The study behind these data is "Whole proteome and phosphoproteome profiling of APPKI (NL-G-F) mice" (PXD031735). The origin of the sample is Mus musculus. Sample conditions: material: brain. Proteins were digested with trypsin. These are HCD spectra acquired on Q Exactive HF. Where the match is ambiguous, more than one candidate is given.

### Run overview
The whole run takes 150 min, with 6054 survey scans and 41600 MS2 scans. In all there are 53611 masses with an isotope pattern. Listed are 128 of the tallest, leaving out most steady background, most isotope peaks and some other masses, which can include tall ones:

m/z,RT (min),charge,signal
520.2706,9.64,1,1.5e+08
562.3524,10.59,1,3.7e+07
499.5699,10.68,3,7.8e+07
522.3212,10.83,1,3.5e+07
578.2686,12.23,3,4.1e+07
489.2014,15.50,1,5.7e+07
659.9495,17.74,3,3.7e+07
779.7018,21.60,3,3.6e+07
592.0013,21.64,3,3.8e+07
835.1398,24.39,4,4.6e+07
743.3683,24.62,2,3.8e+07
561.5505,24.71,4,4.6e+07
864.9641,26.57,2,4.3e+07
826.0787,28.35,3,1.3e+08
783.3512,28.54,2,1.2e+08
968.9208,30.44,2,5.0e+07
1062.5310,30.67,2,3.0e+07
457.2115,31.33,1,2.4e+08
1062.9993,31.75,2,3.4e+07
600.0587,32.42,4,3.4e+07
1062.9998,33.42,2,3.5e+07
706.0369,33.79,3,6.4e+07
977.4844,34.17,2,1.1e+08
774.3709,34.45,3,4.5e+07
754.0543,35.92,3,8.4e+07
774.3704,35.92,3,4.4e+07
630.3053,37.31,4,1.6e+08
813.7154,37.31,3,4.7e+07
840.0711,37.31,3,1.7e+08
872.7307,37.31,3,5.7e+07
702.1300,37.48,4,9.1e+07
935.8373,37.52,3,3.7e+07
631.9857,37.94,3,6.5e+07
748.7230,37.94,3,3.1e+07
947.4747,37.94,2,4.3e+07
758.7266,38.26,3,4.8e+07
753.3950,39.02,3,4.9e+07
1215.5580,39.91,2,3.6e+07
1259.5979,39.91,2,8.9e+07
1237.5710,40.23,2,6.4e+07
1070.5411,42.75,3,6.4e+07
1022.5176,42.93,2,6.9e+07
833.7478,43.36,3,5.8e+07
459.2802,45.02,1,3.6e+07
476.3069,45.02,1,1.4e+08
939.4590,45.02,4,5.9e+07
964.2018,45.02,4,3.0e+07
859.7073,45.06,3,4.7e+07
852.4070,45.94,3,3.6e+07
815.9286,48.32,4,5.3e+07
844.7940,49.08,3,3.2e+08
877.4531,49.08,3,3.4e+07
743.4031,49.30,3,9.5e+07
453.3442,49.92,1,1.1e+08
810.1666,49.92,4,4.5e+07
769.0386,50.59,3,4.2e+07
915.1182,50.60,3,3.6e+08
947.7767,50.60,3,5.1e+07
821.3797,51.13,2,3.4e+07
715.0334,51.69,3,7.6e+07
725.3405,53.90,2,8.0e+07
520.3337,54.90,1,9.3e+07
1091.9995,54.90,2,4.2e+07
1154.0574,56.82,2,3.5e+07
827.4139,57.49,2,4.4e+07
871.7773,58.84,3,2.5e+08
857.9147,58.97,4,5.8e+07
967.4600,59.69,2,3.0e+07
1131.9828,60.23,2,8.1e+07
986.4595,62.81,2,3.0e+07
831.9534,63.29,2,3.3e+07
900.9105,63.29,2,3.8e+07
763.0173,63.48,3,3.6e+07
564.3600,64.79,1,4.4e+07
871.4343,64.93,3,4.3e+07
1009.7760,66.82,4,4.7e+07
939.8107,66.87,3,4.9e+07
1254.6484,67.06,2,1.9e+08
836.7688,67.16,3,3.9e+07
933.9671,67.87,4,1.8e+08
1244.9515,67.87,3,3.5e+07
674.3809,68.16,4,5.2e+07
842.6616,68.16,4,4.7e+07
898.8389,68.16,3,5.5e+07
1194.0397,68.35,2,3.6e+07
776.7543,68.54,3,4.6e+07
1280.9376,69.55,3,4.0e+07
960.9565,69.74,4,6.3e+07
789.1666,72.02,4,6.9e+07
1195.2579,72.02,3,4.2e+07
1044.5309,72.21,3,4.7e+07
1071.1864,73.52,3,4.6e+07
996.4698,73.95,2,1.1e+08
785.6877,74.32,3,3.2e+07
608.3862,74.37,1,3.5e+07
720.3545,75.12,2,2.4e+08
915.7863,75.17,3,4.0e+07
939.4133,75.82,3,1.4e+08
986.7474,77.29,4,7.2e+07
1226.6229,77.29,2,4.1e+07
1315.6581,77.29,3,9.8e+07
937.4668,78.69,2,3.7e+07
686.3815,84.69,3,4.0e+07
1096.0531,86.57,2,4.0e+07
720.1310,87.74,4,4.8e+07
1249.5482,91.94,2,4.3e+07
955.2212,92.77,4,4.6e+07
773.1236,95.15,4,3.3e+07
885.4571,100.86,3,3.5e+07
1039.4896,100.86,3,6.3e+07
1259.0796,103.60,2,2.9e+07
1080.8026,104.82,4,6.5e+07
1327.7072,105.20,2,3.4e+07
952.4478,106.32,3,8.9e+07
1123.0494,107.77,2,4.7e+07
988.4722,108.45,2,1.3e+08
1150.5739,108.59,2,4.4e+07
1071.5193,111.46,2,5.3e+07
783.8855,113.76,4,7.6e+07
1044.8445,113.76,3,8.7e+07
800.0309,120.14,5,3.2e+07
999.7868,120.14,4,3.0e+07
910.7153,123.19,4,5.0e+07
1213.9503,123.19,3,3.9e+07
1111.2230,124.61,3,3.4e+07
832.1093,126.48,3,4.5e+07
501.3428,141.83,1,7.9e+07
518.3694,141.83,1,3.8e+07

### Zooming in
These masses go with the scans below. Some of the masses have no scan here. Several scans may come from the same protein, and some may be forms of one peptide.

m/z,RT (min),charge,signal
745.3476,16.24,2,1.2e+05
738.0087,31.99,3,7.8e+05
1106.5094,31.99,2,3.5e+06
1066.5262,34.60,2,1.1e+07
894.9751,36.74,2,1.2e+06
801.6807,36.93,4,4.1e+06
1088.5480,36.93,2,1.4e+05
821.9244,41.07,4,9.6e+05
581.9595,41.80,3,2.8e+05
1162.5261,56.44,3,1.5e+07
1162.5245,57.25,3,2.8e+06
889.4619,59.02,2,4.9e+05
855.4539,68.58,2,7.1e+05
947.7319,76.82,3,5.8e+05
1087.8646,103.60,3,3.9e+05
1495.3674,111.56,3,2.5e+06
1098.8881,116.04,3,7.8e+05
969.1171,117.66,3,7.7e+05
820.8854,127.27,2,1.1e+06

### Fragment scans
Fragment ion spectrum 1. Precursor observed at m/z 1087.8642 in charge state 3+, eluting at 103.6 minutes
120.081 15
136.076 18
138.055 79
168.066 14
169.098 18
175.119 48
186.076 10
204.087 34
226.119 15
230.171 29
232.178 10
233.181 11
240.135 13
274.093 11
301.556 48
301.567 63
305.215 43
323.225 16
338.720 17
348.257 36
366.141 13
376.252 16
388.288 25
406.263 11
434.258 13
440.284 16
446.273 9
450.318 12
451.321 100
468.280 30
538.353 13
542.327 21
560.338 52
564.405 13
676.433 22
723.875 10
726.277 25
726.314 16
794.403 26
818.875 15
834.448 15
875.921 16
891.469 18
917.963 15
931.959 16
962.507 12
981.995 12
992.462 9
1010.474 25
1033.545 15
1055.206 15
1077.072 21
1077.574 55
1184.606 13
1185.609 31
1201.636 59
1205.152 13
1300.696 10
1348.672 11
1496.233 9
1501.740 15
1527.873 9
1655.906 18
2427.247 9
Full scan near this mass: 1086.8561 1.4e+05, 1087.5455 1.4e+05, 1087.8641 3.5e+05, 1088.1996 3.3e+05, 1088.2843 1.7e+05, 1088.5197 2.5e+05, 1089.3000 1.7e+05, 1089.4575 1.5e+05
Potential peptides:
- (tmtpro)-YAAS(ph)DSEPERDELLVPAAAGPYATVQR via the M+1 peak: moderate
- (tmtpro)-YAASDS(ph)EPERDELLVPAAAGPYATVQR via the M+1 peak: very weak
Interpreted peaks, taking the likeliest candidate:
m/z 1201.636: y12
m/z 1077.574: y20 2+ iso1
m/z 175.119: y1
m/z 305.215: intact tag
m/z 1185.609: y12-NH3 iso1
m/z 468.280: b1
m/z 794.403: b5-H3PO4
m/z 1010.474: b7-H3PO4
m/z 1077.072: y20 2+
m/z 891.469: y8
m/z 1655.906: y16
m/z 136.076: Y immonium
m/z 440.284: a1
m/z 931.959: b14-H3PO4 2+
m/z 834.448: y7
m/z 1033.545: y10
m/z 226.119: internal AGP
m/z 818.875: b12-H3PO4 2+
m/z 1184.606: y12-NH3
m/z 240.135: internal PAA
m/z 962.507: y9
m/z 1300.696: y13

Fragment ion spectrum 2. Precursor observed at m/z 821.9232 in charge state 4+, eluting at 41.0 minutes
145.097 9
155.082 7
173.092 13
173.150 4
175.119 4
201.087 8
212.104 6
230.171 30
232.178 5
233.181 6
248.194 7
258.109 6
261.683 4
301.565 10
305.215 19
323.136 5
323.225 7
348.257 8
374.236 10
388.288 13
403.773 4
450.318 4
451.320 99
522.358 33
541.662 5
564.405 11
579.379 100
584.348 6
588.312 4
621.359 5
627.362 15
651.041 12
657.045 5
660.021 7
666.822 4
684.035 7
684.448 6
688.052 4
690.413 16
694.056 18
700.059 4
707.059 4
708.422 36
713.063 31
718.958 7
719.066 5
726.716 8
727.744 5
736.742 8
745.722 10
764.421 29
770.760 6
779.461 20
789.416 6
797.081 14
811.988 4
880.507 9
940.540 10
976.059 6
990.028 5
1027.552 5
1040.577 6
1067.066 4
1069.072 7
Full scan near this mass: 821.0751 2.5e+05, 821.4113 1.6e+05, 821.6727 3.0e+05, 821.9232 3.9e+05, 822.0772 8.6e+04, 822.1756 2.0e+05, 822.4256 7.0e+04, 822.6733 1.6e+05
Potential peptides:
- (tmtpro)-S(ph)K(tmtpro)K(tmtpro)ES(ph)GEGAEAEGATAEGAK(tmtpro) via the M+1 peak: strong
Interpreted peaks:
m/z 579.379: y3
m/z 451.320: y1
m/z 708.422: y4
m/z 522.358: y2
m/z 779.461: y5
m/z 305.215: intact tag
m/z 690.413: y4-H2O
m/z 173.092: internal AT
m/z 145.097: internal AT-CO
m/z 880.507: y6
m/z 201.087: internal AE
m/z 155.082: internal AT-H2O
m/z 684.448: b4-H3PO4 2+
m/z 258.109: internal EGA
m/z 403.773: b2-H3PO4 2+
m/z 261.683: y2 2+

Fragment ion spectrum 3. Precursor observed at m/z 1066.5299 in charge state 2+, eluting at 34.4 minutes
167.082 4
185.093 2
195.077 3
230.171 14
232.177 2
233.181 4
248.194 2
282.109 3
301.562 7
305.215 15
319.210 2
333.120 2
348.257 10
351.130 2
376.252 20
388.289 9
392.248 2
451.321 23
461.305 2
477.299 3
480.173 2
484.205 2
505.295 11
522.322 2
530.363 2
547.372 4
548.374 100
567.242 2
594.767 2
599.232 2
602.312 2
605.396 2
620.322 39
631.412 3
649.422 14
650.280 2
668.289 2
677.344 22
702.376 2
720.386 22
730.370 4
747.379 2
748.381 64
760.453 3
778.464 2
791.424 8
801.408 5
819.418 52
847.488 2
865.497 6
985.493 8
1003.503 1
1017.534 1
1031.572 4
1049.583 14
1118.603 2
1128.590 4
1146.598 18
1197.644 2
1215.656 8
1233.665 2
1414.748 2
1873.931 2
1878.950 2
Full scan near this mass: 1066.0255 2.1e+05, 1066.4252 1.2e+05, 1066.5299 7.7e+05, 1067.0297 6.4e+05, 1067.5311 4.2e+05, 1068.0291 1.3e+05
Potential peptides:
- (tmtpro)-AEDGAAPS(ph)PSSETPK(tmtpro): strong
Interpreted peaks:
m/z 548.374: y2
m/z 748.381: b5
m/z 819.418: b6
m/z 620.322: b3
m/z 451.321: y1
m/z 720.386: a5
m/z 677.344: b4
m/z 376.252: b1
m/z 305.215: intact tag
m/z 1049.583: y7
m/z 649.422: y3
m/z 505.295: b2
m/z 348.257: a1
m/z 1215.656: y9-H3PO4
m/z 985.493: b8-H3PO4
m/z 791.424: a6
m/z 865.497: y5
m/z 801.408: b6-H2O
m/z 167.082: internal PS-H2O
m/z 730.370: b5-H2O
m/z 1031.572: y7-H2O
m/z 631.412: y3-H2O
m/z 477.299: a2
m/z 760.453: y4-H2O
m/z 778.464: y4
m/z 1118.603: y8-H3PO4
m/z 530.363: y2-H2O
m/z 847.488: y5-H2O
m/z 185.093: internal PS
m/z 602.312: b3-H2O
m/z 1414.748: y12-H3PO4
m/z 1017.534: precursor-H3PO4 2+

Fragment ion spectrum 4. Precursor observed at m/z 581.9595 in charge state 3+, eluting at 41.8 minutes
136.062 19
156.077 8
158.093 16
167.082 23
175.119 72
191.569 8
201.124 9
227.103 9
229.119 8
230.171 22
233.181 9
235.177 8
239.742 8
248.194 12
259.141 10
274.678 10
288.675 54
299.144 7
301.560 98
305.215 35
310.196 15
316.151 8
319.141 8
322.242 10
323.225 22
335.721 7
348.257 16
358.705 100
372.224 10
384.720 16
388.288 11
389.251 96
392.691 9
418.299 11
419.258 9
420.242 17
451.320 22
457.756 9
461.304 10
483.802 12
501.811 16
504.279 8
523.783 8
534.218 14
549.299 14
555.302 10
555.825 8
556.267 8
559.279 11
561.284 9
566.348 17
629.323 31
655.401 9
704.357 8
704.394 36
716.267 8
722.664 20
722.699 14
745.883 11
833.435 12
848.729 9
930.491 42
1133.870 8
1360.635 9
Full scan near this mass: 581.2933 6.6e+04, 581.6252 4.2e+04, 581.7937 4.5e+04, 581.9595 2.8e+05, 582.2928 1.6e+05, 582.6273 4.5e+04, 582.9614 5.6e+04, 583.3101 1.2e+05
Potential peptides:
- (tmtpro)-DRAS(ph)PESLDLTR: very strong
Interpreted peaks:
m/z 358.705: b4-H3PO4 2+
m/z 389.251: y3
m/z 175.119: y1
m/z 288.675: b2 2+
m/z 930.491: y8
m/z 704.394: y6
m/z 305.215: intact tag
m/z 629.323: b9-H3PO4 2+
m/z 420.242: b1
m/z 158.093: y1-NH3
m/z 549.299: precursor-H3PO4 3+
m/z 833.435: y7
m/z 259.141: y2-NH3
m/z 372.224: y3-NH3
m/z 227.103: internal PE
m/z 201.124: internal SL
m/z 316.151: internal SLD
m/z 504.279: y4
m/z 229.119: internal LD

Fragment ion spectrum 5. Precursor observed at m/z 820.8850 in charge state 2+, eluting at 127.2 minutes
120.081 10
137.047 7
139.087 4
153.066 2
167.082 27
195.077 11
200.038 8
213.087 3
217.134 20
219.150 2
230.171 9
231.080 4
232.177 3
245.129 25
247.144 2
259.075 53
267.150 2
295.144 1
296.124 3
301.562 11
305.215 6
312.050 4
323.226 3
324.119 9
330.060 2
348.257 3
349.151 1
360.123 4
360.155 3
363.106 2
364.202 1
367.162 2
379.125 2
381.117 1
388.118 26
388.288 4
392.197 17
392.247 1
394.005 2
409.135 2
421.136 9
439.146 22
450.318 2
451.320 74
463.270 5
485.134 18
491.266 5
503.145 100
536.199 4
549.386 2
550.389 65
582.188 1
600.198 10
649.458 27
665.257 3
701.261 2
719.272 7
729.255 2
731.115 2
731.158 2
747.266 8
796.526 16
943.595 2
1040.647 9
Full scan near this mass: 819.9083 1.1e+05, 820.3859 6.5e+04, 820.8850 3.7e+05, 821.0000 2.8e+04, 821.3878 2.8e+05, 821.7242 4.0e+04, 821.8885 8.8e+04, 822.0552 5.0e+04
Potential peptides:
- (ac)-S(ph)M(ox)EDPFFVVK(tmtpro): very strong
Interpreted peaks:
m/z 503.145: b4-H3PO4
m/z 451.320: y1
m/z 550.389: y2
m/z 259.075: b2-H3PO4
m/z 649.458: y3
m/z 388.118: b3-H3PO4
m/z 245.129: internal PF
m/z 217.134: internal PF-CO
m/z 392.197: internal PFF
m/z 796.526: y4
m/z 600.198: b5-H3PO4
m/z 120.081: F immonium
m/z 1040.647: y6
m/z 747.266: b6-H3PO4
m/z 305.215: intact tag
m/z 491.266: internal PFFV
m/z 360.155: internal DPF
m/z 213.087: internal DP
m/z 219.150: internal FV-CO
m/z 267.150: internal FF-CO
m/z 247.144: internal FV
m/z 943.595: y5
m/z 295.144: internal FF

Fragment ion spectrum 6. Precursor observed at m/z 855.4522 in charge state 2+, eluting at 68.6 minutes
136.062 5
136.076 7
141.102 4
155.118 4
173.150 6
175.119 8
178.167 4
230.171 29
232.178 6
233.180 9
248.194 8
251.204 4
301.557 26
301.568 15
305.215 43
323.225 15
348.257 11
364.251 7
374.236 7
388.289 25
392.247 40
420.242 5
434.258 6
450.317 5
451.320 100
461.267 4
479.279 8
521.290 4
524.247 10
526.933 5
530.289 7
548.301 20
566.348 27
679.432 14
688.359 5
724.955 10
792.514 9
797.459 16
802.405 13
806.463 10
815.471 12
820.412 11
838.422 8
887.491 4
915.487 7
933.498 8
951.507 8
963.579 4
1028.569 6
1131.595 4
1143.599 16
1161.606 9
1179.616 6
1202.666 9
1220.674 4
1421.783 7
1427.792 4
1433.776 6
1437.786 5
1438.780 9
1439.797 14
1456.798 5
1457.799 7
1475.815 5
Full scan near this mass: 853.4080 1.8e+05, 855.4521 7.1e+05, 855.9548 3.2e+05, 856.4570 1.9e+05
Potential peptides:
- (tmtpro)-SSS(ph)TGNLLDK(tmtpro): moderate
- (tmtpro)-SSST(ph)GNLLDK(tmtpro): very weak
Interpreted peaks, taking the likeliest candidate:
m/z 451.320: y1
m/z 305.215: intact tag
m/z 392.247: b1
m/z 566.348: y2
m/z 548.301: b3-H3PO4
m/z 679.432: y3
m/z 820.412: b6-H3PO4
m/z 806.463: precursor-H3PO4 2+
m/z 792.514: y4
m/z 1161.606: b9-H3PO4
m/z 933.498: b7-H3PO4
m/z 479.279: b2
m/z 364.251: a1
m/z 963.579: y6
m/z 461.267: b2-H2O
m/z 1220.674: y9-H3PO4

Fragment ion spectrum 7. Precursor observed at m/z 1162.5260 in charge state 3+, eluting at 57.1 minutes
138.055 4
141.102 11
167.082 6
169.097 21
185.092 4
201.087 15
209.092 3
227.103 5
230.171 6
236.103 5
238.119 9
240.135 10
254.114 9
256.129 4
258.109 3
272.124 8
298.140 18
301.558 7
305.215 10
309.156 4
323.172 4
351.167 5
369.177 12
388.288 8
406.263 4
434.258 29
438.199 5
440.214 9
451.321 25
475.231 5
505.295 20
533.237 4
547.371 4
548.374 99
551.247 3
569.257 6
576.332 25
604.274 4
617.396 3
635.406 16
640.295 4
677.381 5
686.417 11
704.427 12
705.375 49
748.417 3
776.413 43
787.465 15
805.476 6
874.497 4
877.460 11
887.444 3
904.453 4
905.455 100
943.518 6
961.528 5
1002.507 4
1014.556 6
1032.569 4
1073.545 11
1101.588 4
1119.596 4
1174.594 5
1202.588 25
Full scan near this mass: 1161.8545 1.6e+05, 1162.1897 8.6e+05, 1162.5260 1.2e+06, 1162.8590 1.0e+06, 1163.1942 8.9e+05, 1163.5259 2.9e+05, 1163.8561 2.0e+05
Potential peptides:
- (tmtpro)-EAAEAEPAEPSS(ph)PAAEAEGASASSTS(ph)SPK(tmtpro) via the M+1 peak: weak
- (tmtpro)-EAAEAEPAEPSSPAAEAEGASASS(ph)TS(ph)SPK(tmtpro) via the M+1 peak: very weak
- (tmtpro)-EAAEAEPAEPSSPAAEAEGASAS(ph)STS(ph)SPK(tmtpro) via the M+1 peak: very weak
- (tmtpro)-EAAEAEPAEPSSPAAEAEGAS(ph)ASSTS(ph)SPK(tmtpro) via the M+1 peak: very weak
Interpreted peaks, taking the likeliest candidate:
m/z 905.455: b6
m/z 548.374: y2
m/z 705.375: b4
m/z 776.413: b5
m/z 434.258: b1
m/z 1202.588: b9
m/z 451.321: y1
m/z 576.332: b3
m/z 169.097: internal PA
m/z 505.295: b2
m/z 298.140: internal AEP
m/z 635.406: y3
m/z 201.087: internal AE
m/z 704.427: y4-H3PO4
m/z 369.177: internal AEPA
m/z 141.102: internal PA-CO
m/z 1073.545: b8
m/z 877.460: a6
m/z 305.215: intact tag
m/z 240.135: internal PAA
m/z 440.214: internal PAAEA
m/z 254.114: internal AAE-H2O
m/z 272.124: internal AAE
m/z 167.082: internal PS-H2O
m/z 569.257: internal PAAEAE
m/z 805.476: y5-H3PO4
m/z 677.381: a4
m/z 1174.594: a9
m/z 227.103: internal EP
m/z 406.263: a1
m/z 1002.507: b7
m/z 185.092: internal PS
m/z 748.417: a5
m/z 258.109: internal AEG
m/z 617.396: y3-H2O
m/z 887.444: b6-H2O
m/z 209.092: internal EP-H2O

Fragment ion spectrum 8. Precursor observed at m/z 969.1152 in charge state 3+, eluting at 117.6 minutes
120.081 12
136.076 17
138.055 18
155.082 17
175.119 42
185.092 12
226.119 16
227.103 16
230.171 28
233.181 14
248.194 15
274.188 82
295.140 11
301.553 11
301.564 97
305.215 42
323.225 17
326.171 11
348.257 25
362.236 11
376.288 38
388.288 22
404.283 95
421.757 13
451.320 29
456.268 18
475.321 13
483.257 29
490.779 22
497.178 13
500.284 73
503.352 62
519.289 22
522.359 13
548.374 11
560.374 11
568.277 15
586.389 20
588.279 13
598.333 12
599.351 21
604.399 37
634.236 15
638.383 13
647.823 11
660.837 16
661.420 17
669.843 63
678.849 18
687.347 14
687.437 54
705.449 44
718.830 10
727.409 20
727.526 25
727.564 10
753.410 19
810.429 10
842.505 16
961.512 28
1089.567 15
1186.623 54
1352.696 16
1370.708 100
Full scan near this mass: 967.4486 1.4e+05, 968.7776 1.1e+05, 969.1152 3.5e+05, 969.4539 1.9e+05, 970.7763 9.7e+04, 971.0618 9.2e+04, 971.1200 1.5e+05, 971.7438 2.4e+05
Potential peptides:
- (tmtpro)-VVTTHS(ph)S(ph)GWDPSPGASFQVPEVR via the M+1 peak: strong
Interpreted peaks:
m/z 1370.708: y13
m/z 404.283: b1
m/z 274.188: y2
m/z 500.284: y4
m/z 503.352: b2
m/z 687.437: b4-H2O
m/z 1186.623: y11
m/z 705.449: b4
m/z 305.215: intact tag
m/z 175.119: y1
m/z 376.288: a1
m/z 604.399: b3
m/z 483.257: y4-NH3
m/z 961.512: y8
m/z 599.351: y5
m/z 586.389: b3-H2O
m/z 727.409: y6
m/z 456.268: b6-H3PO4 2+
m/z 155.082: internal PG
m/z 1352.696: y13-H2O
m/z 226.119: internal PGA
m/z 227.103: internal PE
m/z 842.505: b5
m/z 1089.567: y10
m/z 568.277: b8-H3PO4 2+
m/z 421.757: b5 2+
m/z 588.279: internal PGASFQ
m/z 185.092: internal PS
m/z 120.081: F immonium
m/z 326.171: internal VPE
m/z 718.830: b10-H3PO4 2+

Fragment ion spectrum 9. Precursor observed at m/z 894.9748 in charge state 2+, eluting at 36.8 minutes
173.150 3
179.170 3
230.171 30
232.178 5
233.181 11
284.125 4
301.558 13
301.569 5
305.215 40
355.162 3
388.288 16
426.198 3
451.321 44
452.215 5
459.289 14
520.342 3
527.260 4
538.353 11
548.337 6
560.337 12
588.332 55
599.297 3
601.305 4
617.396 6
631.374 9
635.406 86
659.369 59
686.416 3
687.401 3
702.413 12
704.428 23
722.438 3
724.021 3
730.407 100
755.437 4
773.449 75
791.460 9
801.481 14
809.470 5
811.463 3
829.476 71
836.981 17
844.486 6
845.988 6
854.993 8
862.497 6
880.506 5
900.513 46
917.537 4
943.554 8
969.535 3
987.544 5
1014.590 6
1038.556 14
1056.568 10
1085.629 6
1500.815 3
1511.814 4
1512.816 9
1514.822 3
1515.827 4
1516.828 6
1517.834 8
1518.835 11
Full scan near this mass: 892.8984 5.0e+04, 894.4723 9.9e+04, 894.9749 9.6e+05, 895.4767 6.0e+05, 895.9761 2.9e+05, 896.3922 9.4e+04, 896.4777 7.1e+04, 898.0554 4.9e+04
Potential peptides:
- (tmtpro)-PGEAAVASS(ph)PSK(tmtpro): very strong
Interpreted peaks:
m/z 730.407: b5
m/z 635.406: y3
m/z 829.476: b6
m/z 659.369: b4
m/z 588.332: b3
m/z 900.513: b7
m/z 451.321: y1
m/z 305.215: intact tag
m/z 704.428: y4-H3PO4
m/z 459.289: b2
m/z 801.481: a6
m/z 560.337: a3
m/z 702.413: a5
m/z 538.353: y2
m/z 1056.568: b9-H3PO4
m/z 631.374: a4
m/z 791.460: y5-H3PO4
m/z 617.396: y3-H2O
m/z 862.497: y6-H3PO4
m/z 845.988: precursor-H3PO4 2+
m/z 987.544: b8
m/z 811.463: b6-H2O
m/z 520.342: y2-H2O
m/z 969.535: b8-H2O

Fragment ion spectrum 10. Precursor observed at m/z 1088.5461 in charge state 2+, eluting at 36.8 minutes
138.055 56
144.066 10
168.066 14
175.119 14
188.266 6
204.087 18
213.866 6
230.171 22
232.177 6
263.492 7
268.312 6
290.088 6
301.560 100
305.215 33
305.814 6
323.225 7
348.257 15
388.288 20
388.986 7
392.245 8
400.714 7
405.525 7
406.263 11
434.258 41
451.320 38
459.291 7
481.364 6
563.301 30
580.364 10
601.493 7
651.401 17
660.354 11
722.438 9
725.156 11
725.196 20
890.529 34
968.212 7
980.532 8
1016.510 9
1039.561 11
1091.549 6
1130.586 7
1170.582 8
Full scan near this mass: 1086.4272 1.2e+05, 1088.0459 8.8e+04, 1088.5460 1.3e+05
Potential peptides:
- (tmtpro)-EEPAS(ph)GSAATPAAAEK(tmtpro) via the M+1 peak: weak
- (tmtpro)-EEPASGSAAT(ph)PAAAEK(tmtpro) via the M+1 peak: very weak
- (tmtpro)-EEPASGS(ph)AATPAAAEK(tmtpro) via the M+1 peak: very weak
Interpreted peaks, taking the likeliest candidate:
m/z 434.258: b1
m/z 451.320: y1
m/z 890.529: y6
m/z 305.215: intact tag
m/z 563.301: b2
m/z 651.401: y3
m/z 406.263: a1
m/z 660.354: b3
m/z 580.364: y2
m/z 722.438: y4

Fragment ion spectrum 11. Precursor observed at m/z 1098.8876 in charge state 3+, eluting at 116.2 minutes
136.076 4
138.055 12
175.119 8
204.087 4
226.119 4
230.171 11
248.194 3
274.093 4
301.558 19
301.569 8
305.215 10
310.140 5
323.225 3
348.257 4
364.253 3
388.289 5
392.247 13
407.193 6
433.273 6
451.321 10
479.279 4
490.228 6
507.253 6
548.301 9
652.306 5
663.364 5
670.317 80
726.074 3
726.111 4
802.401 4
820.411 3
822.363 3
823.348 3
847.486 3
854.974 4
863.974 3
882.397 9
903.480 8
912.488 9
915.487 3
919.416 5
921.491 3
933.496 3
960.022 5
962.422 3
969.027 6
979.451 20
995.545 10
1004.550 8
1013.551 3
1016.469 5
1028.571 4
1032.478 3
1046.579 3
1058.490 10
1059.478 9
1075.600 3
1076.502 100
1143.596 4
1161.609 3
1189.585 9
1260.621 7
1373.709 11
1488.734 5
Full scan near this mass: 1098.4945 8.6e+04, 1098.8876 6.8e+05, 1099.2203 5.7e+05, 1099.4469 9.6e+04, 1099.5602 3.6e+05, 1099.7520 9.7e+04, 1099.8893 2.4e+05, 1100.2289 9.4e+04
Potential peptides:
- (tmtpro)-SSS(ph)TGNLLDK(tmtpro)DDLALPPPDYGTSSR: moderate
- (tmtpro)-SSST(ph)GNLLDK(tmtpro)DDLALPPPDYGTSSR: very weak
Interpreted peaks, taking the likeliest candidate:
m/z 1076.502: y10
m/z 670.317: y6
m/z 979.451: y9
m/z 392.247: b1
m/z 1373.709: y13
m/z 1058.490: y10-H2O
m/z 305.215: intact tag
m/z 1189.585: y11
m/z 1059.478: y10-NH3
m/z 912.488: b12-H3PO4 2+
m/z 548.301: b3-H3PO4
m/z 882.397: y8
m/z 1004.550: b14-H3PO4 2+
m/z 175.119: y1
m/z 1260.621: y12
m/z 407.193: internal PPPD
m/z 507.253: y5
m/z 490.228: y9 2+
m/z 969.027: b13-H3PO4 2+
m/z 310.140: internal PPD
m/z 663.364: internal DK(tmtpro)D
m/z 1488.734: y14
m/z 652.306: y6-H2O
m/z 479.279: b2
m/z 854.974: b11-H3PO4 2+
m/z 136.076: Y immonium
m/z 962.422: y9-NH3
m/z 1161.609: b9-H3PO4
m/z 364.253: a1
m/z 820.411: b6-H3PO4
m/z 933.496: b7-H3PO4
m/z 1046.579: b8-H3PO4

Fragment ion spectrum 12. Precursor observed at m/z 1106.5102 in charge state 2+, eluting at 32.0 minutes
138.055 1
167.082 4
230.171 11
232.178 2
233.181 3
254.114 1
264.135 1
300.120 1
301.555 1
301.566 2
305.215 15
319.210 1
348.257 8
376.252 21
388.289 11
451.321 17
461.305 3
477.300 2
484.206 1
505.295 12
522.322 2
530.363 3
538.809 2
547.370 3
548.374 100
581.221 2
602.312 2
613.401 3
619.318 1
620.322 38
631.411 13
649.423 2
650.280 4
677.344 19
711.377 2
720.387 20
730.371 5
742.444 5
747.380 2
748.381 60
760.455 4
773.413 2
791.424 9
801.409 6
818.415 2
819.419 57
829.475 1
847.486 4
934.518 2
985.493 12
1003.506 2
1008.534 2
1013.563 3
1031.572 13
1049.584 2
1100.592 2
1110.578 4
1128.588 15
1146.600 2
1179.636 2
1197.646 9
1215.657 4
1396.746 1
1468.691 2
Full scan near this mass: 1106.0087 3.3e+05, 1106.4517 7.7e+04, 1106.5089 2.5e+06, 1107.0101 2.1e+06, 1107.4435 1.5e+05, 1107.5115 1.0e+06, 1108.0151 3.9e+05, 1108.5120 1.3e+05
Compared with scan 3, this peptide measures about 79.96 Da heavier. Recurring here: scan 3's b1, b2, b3, b4, b5, b6, y1 and y2.
Potential peptides:
- (tmtpro)-AEDGAAPS(ph)PSSET(ph)PK(tmtpro): strong
- (tmtpro)-AEDGAAPS(ph)PSS(ph)ETPK(tmtpro): very weak
Interpreted peaks, taking the likeliest candidate:
m/z 548.374: y2
m/z 748.381: b5
m/z 819.419: b6
m/z 620.322: b3
m/z 376.252: b1
m/z 720.387: a5
m/z 677.344: b4
m/z 451.321: y1
m/z 305.215: intact tag
m/z 1031.572: y7-H3PO4
m/z 631.411: y3-H3PO4
m/z 505.295: b2
m/z 985.493: b8-H3PO4
m/z 791.424: a6
m/z 348.257: a1
m/z 801.409: b6-H2O
m/z 730.371: b5-H2O
m/z 847.486: y5-H3PO4
m/z 760.455: y4-H3PO4
m/z 530.363: y2-H2O
m/z 602.312: b3-H2O
m/z 477.300: a2
m/z 934.518: y6-H3PO4
m/z 711.377: y3-H2O

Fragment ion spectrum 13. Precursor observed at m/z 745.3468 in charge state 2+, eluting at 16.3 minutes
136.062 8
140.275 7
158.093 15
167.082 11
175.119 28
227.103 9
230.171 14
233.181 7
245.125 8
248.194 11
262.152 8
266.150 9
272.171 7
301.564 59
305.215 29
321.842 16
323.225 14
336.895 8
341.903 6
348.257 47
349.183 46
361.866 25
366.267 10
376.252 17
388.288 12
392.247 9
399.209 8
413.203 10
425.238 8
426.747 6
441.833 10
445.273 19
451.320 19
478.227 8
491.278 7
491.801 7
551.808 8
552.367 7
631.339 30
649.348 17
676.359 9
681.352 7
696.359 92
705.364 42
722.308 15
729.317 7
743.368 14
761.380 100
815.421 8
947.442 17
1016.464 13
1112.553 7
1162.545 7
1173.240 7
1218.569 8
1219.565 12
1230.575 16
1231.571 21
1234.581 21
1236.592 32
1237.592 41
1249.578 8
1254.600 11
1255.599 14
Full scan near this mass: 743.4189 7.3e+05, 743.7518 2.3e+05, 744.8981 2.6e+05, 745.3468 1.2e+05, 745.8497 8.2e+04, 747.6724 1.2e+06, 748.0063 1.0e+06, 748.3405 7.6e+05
Potential peptides:
- (tmtpro)-AS(ph)GEPSVESSR: very strong
Interpreted peaks:
m/z 761.380: y7
m/z 696.359: precursor-H3PO4 2+
m/z 348.257: a1
m/z 349.183: y3
m/z 631.339: b4-H3PO4
m/z 305.215: intact tag
m/z 175.119: y1
m/z 445.273: b2-H3PO4
m/z 947.442: y9
m/z 376.252: b1
m/z 158.093: y1-NH3
m/z 743.368: y7-H2O
m/z 1016.464: y10-H3PO4
m/z 413.203: internal EPSV
m/z 227.103: internal EP
m/z 815.421: b6-H3PO4
m/z 478.227: y4
m/z 262.152: y2
m/z 245.125: y2-NH3
m/z 729.317: b4

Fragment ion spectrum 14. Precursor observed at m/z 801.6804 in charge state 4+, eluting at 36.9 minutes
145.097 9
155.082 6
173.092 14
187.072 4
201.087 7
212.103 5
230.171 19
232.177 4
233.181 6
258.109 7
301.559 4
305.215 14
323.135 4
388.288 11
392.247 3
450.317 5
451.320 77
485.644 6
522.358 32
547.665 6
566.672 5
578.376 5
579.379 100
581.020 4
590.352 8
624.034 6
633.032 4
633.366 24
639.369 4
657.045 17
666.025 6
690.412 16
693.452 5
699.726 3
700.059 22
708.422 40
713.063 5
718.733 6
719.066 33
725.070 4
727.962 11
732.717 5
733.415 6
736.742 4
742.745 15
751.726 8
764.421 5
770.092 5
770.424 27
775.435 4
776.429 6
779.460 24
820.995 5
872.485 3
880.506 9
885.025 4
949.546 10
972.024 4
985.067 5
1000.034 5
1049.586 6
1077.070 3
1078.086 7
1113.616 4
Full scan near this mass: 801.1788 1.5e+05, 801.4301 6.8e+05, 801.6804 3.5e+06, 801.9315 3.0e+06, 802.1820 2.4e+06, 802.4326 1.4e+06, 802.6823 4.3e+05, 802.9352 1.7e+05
Potential peptides:
- (tmtpro)-SK(tmtpro)K(tmtpro)ES(ph)GEGAEAEGATAEGAK(tmtpro): very strong
Interpreted peaks:
m/z 579.379: y3
m/z 451.320: y1
m/z 708.422: y4
m/z 522.358: y2
m/z 779.460: y5
m/z 690.412: y4-H2O
m/z 173.092: internal AT
m/z 305.215: intact tag
m/z 727.962: b5-H3PO4 2+
m/z 949.546: b10-H3PO4 2+
m/z 145.097: internal AT-CO
m/z 880.506: y6
m/z 751.726: b13 3+
m/z 201.087: internal AE
m/z 1078.086: b13-H3PO4 2+
m/z 258.109: internal EGA
m/z 1049.586: b12-H3PO4 2+
m/z 155.082: internal AT-H2O
m/z 666.025: b10 3+
m/z 693.452: b4 2+
m/z 985.067: b11-H3PO4 2+
m/z 732.717: b12 3+
m/z 820.995: b7-H3PO4 2+
m/z 885.025: b9-H3PO4 2+
m/z 187.072: internal GE
m/z 1113.616: b14-H3PO4 2+
m/z 392.247: b1

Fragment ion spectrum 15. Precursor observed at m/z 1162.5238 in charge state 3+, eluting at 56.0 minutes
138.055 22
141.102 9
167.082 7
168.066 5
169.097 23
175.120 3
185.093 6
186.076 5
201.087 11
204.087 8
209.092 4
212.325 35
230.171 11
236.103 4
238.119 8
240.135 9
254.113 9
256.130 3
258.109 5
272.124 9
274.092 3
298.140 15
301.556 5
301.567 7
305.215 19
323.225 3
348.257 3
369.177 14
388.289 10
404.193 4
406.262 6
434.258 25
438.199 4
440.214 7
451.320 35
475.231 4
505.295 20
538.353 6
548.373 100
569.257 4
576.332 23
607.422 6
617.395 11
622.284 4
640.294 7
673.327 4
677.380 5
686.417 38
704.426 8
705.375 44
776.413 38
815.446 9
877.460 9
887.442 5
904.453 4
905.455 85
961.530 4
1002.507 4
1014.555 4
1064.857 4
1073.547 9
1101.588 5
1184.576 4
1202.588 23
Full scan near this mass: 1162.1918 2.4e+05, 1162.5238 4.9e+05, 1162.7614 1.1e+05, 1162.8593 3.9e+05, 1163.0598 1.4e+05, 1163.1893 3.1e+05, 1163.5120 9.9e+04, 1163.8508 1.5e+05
Potential peptides:
- (tmtpro)-EAAEAEPAEPSS(ph)PAAEAEGASASSTSS(ph)PK(tmtpro) via the M+1 peak: very weak
- (tmtpro)-EAAEAEPAEPSSPAAEAEGASASS(ph)TSS(ph)PK(tmtpro) via the M+1 peak: very weak
- (tmtpro)-EAAEAEPAEPSSPAAEAEGASAS(ph)STSS(ph)PK(tmtpro) via the M+1 peak: very weak
- (tmtpro)-EAAEAEPAEPSSPAAEAEGASASST(ph)SS(ph)PK(tmtpro) via the M+1 peak: very weak
Interpreted peaks, taking the likeliest candidate:
m/z 548.373: y2
m/z 905.455: b6
m/z 705.375: b4
m/z 776.413: b5
m/z 451.320: y1
m/z 434.258: b1
m/z 169.097: internal PA
m/z 1202.588: b9
m/z 576.332: b3
m/z 505.295: b2
m/z 305.215: intact tag
m/z 298.140: internal AEP
m/z 369.177: internal AEPA
m/z 617.395: y3-H3PO4
m/z 201.087: internal AE
m/z 272.124: internal AAE
m/z 141.102: internal PA-CO
m/z 877.460: a6
m/z 240.135: internal PAA
m/z 254.113: internal AAE-H2O
m/z 1073.547: b8
m/z 704.426: y4-H3PO4
m/z 440.214: internal PAAEA
m/z 167.082: internal PS-H2O
m/z 406.262: a1
m/z 185.093: internal PS
m/z 887.442: b6-H2O
m/z 677.380: a4
m/z 258.109: internal AEG
m/z 1184.576: b9-H2O
m/z 673.327: y11-H2O 2+
m/z 1002.507: b7
m/z 569.257: internal PAAEAE

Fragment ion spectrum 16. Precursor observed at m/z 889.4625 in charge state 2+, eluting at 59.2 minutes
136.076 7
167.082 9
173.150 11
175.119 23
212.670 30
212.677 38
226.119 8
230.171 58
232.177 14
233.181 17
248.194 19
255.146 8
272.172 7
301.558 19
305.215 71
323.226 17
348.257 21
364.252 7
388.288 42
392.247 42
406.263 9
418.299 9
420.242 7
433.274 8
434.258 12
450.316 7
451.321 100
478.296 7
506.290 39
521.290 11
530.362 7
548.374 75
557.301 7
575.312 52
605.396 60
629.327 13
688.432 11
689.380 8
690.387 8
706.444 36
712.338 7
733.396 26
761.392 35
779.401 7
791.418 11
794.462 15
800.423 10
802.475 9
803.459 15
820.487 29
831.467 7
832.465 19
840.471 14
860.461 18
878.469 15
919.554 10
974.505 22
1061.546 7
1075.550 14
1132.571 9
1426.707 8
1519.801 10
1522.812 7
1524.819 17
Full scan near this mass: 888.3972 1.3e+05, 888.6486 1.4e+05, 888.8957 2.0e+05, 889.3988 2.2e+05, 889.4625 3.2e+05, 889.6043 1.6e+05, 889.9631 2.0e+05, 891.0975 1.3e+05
Potential peptides:
- (tmtpro)-SNS(ph)WVNTGPK(tmtpro): very strong
Interpreted peaks:
m/z 451.321: y1
m/z 548.374: y2
m/z 305.215: intact tag
m/z 605.396: y3
m/z 575.312: b3-H3PO4
m/z 392.247: b1
m/z 506.290: b2
m/z 706.444: y4
m/z 761.392: b4-H3PO4
m/z 820.487: y5
m/z 974.505: b6-H3PO4
m/z 860.461: b5-H3PO4
m/z 803.459: y5-NH3
m/z 840.471: precursor-H3PO4 2+
m/z 1075.550: b7-H3PO4
m/z 688.432: y4-H2O
m/z 919.554: y6
m/z 1132.571: b8-H3PO4
m/z 802.475: y5-H2O
m/z 364.252: a1
m/z 478.296: a2
m/z 530.362: y2-H2O

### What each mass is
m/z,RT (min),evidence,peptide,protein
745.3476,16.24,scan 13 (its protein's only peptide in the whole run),(tmtpro)-AS(ph)GEPSVESSR,Dpysl2 (rests on one peptide)
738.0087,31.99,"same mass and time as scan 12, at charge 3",(tmtpro)-AEDGAAPS(ph)PSSET(ph)PK(tmtpro) (site uncertain),Marcks
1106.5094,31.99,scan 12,(tmtpro)-AEDGAAPS(ph)PSSET(ph)PK(tmtpro) (site uncertain),Marcks
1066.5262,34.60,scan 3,(tmtpro)-AEDGAAPS(ph)PSSETPK(tmtpro),Marcks
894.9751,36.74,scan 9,(tmtpro)-PGEAAVASS(ph)PSK(tmtpro),Marcks
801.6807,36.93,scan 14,(tmtpro)-SK(tmtpro)K(tmtpro)ES(ph)GEGAEAEGATAEGAK(tmtpro),Marcks
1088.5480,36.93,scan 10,(tmtpro)-EEPAS(ph)GSAATPAAAEK(tmtpro) via the M+1 peak (site uncertain),Marcks
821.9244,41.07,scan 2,(tmtpro)-S(ph)K(tmtpro)K(tmtpro)ES(ph)GEGAEAEGATAEGAK(tmtpro) via the M+1 peak,Marcks
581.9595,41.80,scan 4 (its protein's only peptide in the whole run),(tmtpro)-DRAS(ph)PESLDLTR,Prox1 (rests on one peptide)
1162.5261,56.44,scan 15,(tmtpro)-EAAEAEPAEPSS(ph)PAAEAEGASASSTSS(ph)PK(tmtpro) via the M+1 peak (only a guess),"Marcks, if the peptide is right"
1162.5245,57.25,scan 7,(tmtpro)-EAAEAEPAEPSS(ph)PAAEAEGASASSTS(ph)SPK(tmtpro) via the M+1 peak (only a guess),"Marcks, if the peptide is right"
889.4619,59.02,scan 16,(tmtpro)-SNS(ph)WVNTGPK(tmtpro),Dock7
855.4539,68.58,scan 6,(tmtpro)-SSS(ph)TGNLLDK(tmtpro) (site uncertain),Baiap2
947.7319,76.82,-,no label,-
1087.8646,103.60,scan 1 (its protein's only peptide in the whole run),(tmtpro)-YAAS(ph)DSEPERDELLVPAAAGPYATVQR via the M+1 peak (site uncertain),Caskin1 (rests on one peptide)
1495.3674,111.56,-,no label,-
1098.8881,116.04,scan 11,(tmtpro)-SSS(ph)TGNLLDK(tmtpro)DDLALPPPDYGTSSR (site uncertain),Baiap2
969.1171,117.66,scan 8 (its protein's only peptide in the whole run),(tmtpro)-VVTTHS(ph)S(ph)GWDPSPGASFQVPEVR via the M+1 peak,Map6d1 (rests on one peptide)
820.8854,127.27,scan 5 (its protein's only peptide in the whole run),(ac)-S(ph)M(ox)EDPFFVVK(tmtpro),Stx6 (rests on one peptide)

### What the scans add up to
- Scans 2, 3, 9, 10, 12 and 14: 4 peptides of Myristoylated alanine-rich C-kinase substrate (Marcks, P26645). These scans cover residues 19-30, 70-85, 131-145 and 167-186 of its 309 residues. Scans 7 and 15 may belong here too.
- Scans 6 and 11: 2 peptides of BAR/IMD domain-containing adapter protein 2 (Baiap2, Q8BKX1). These scans cover residues 453-477 of its 535 residues.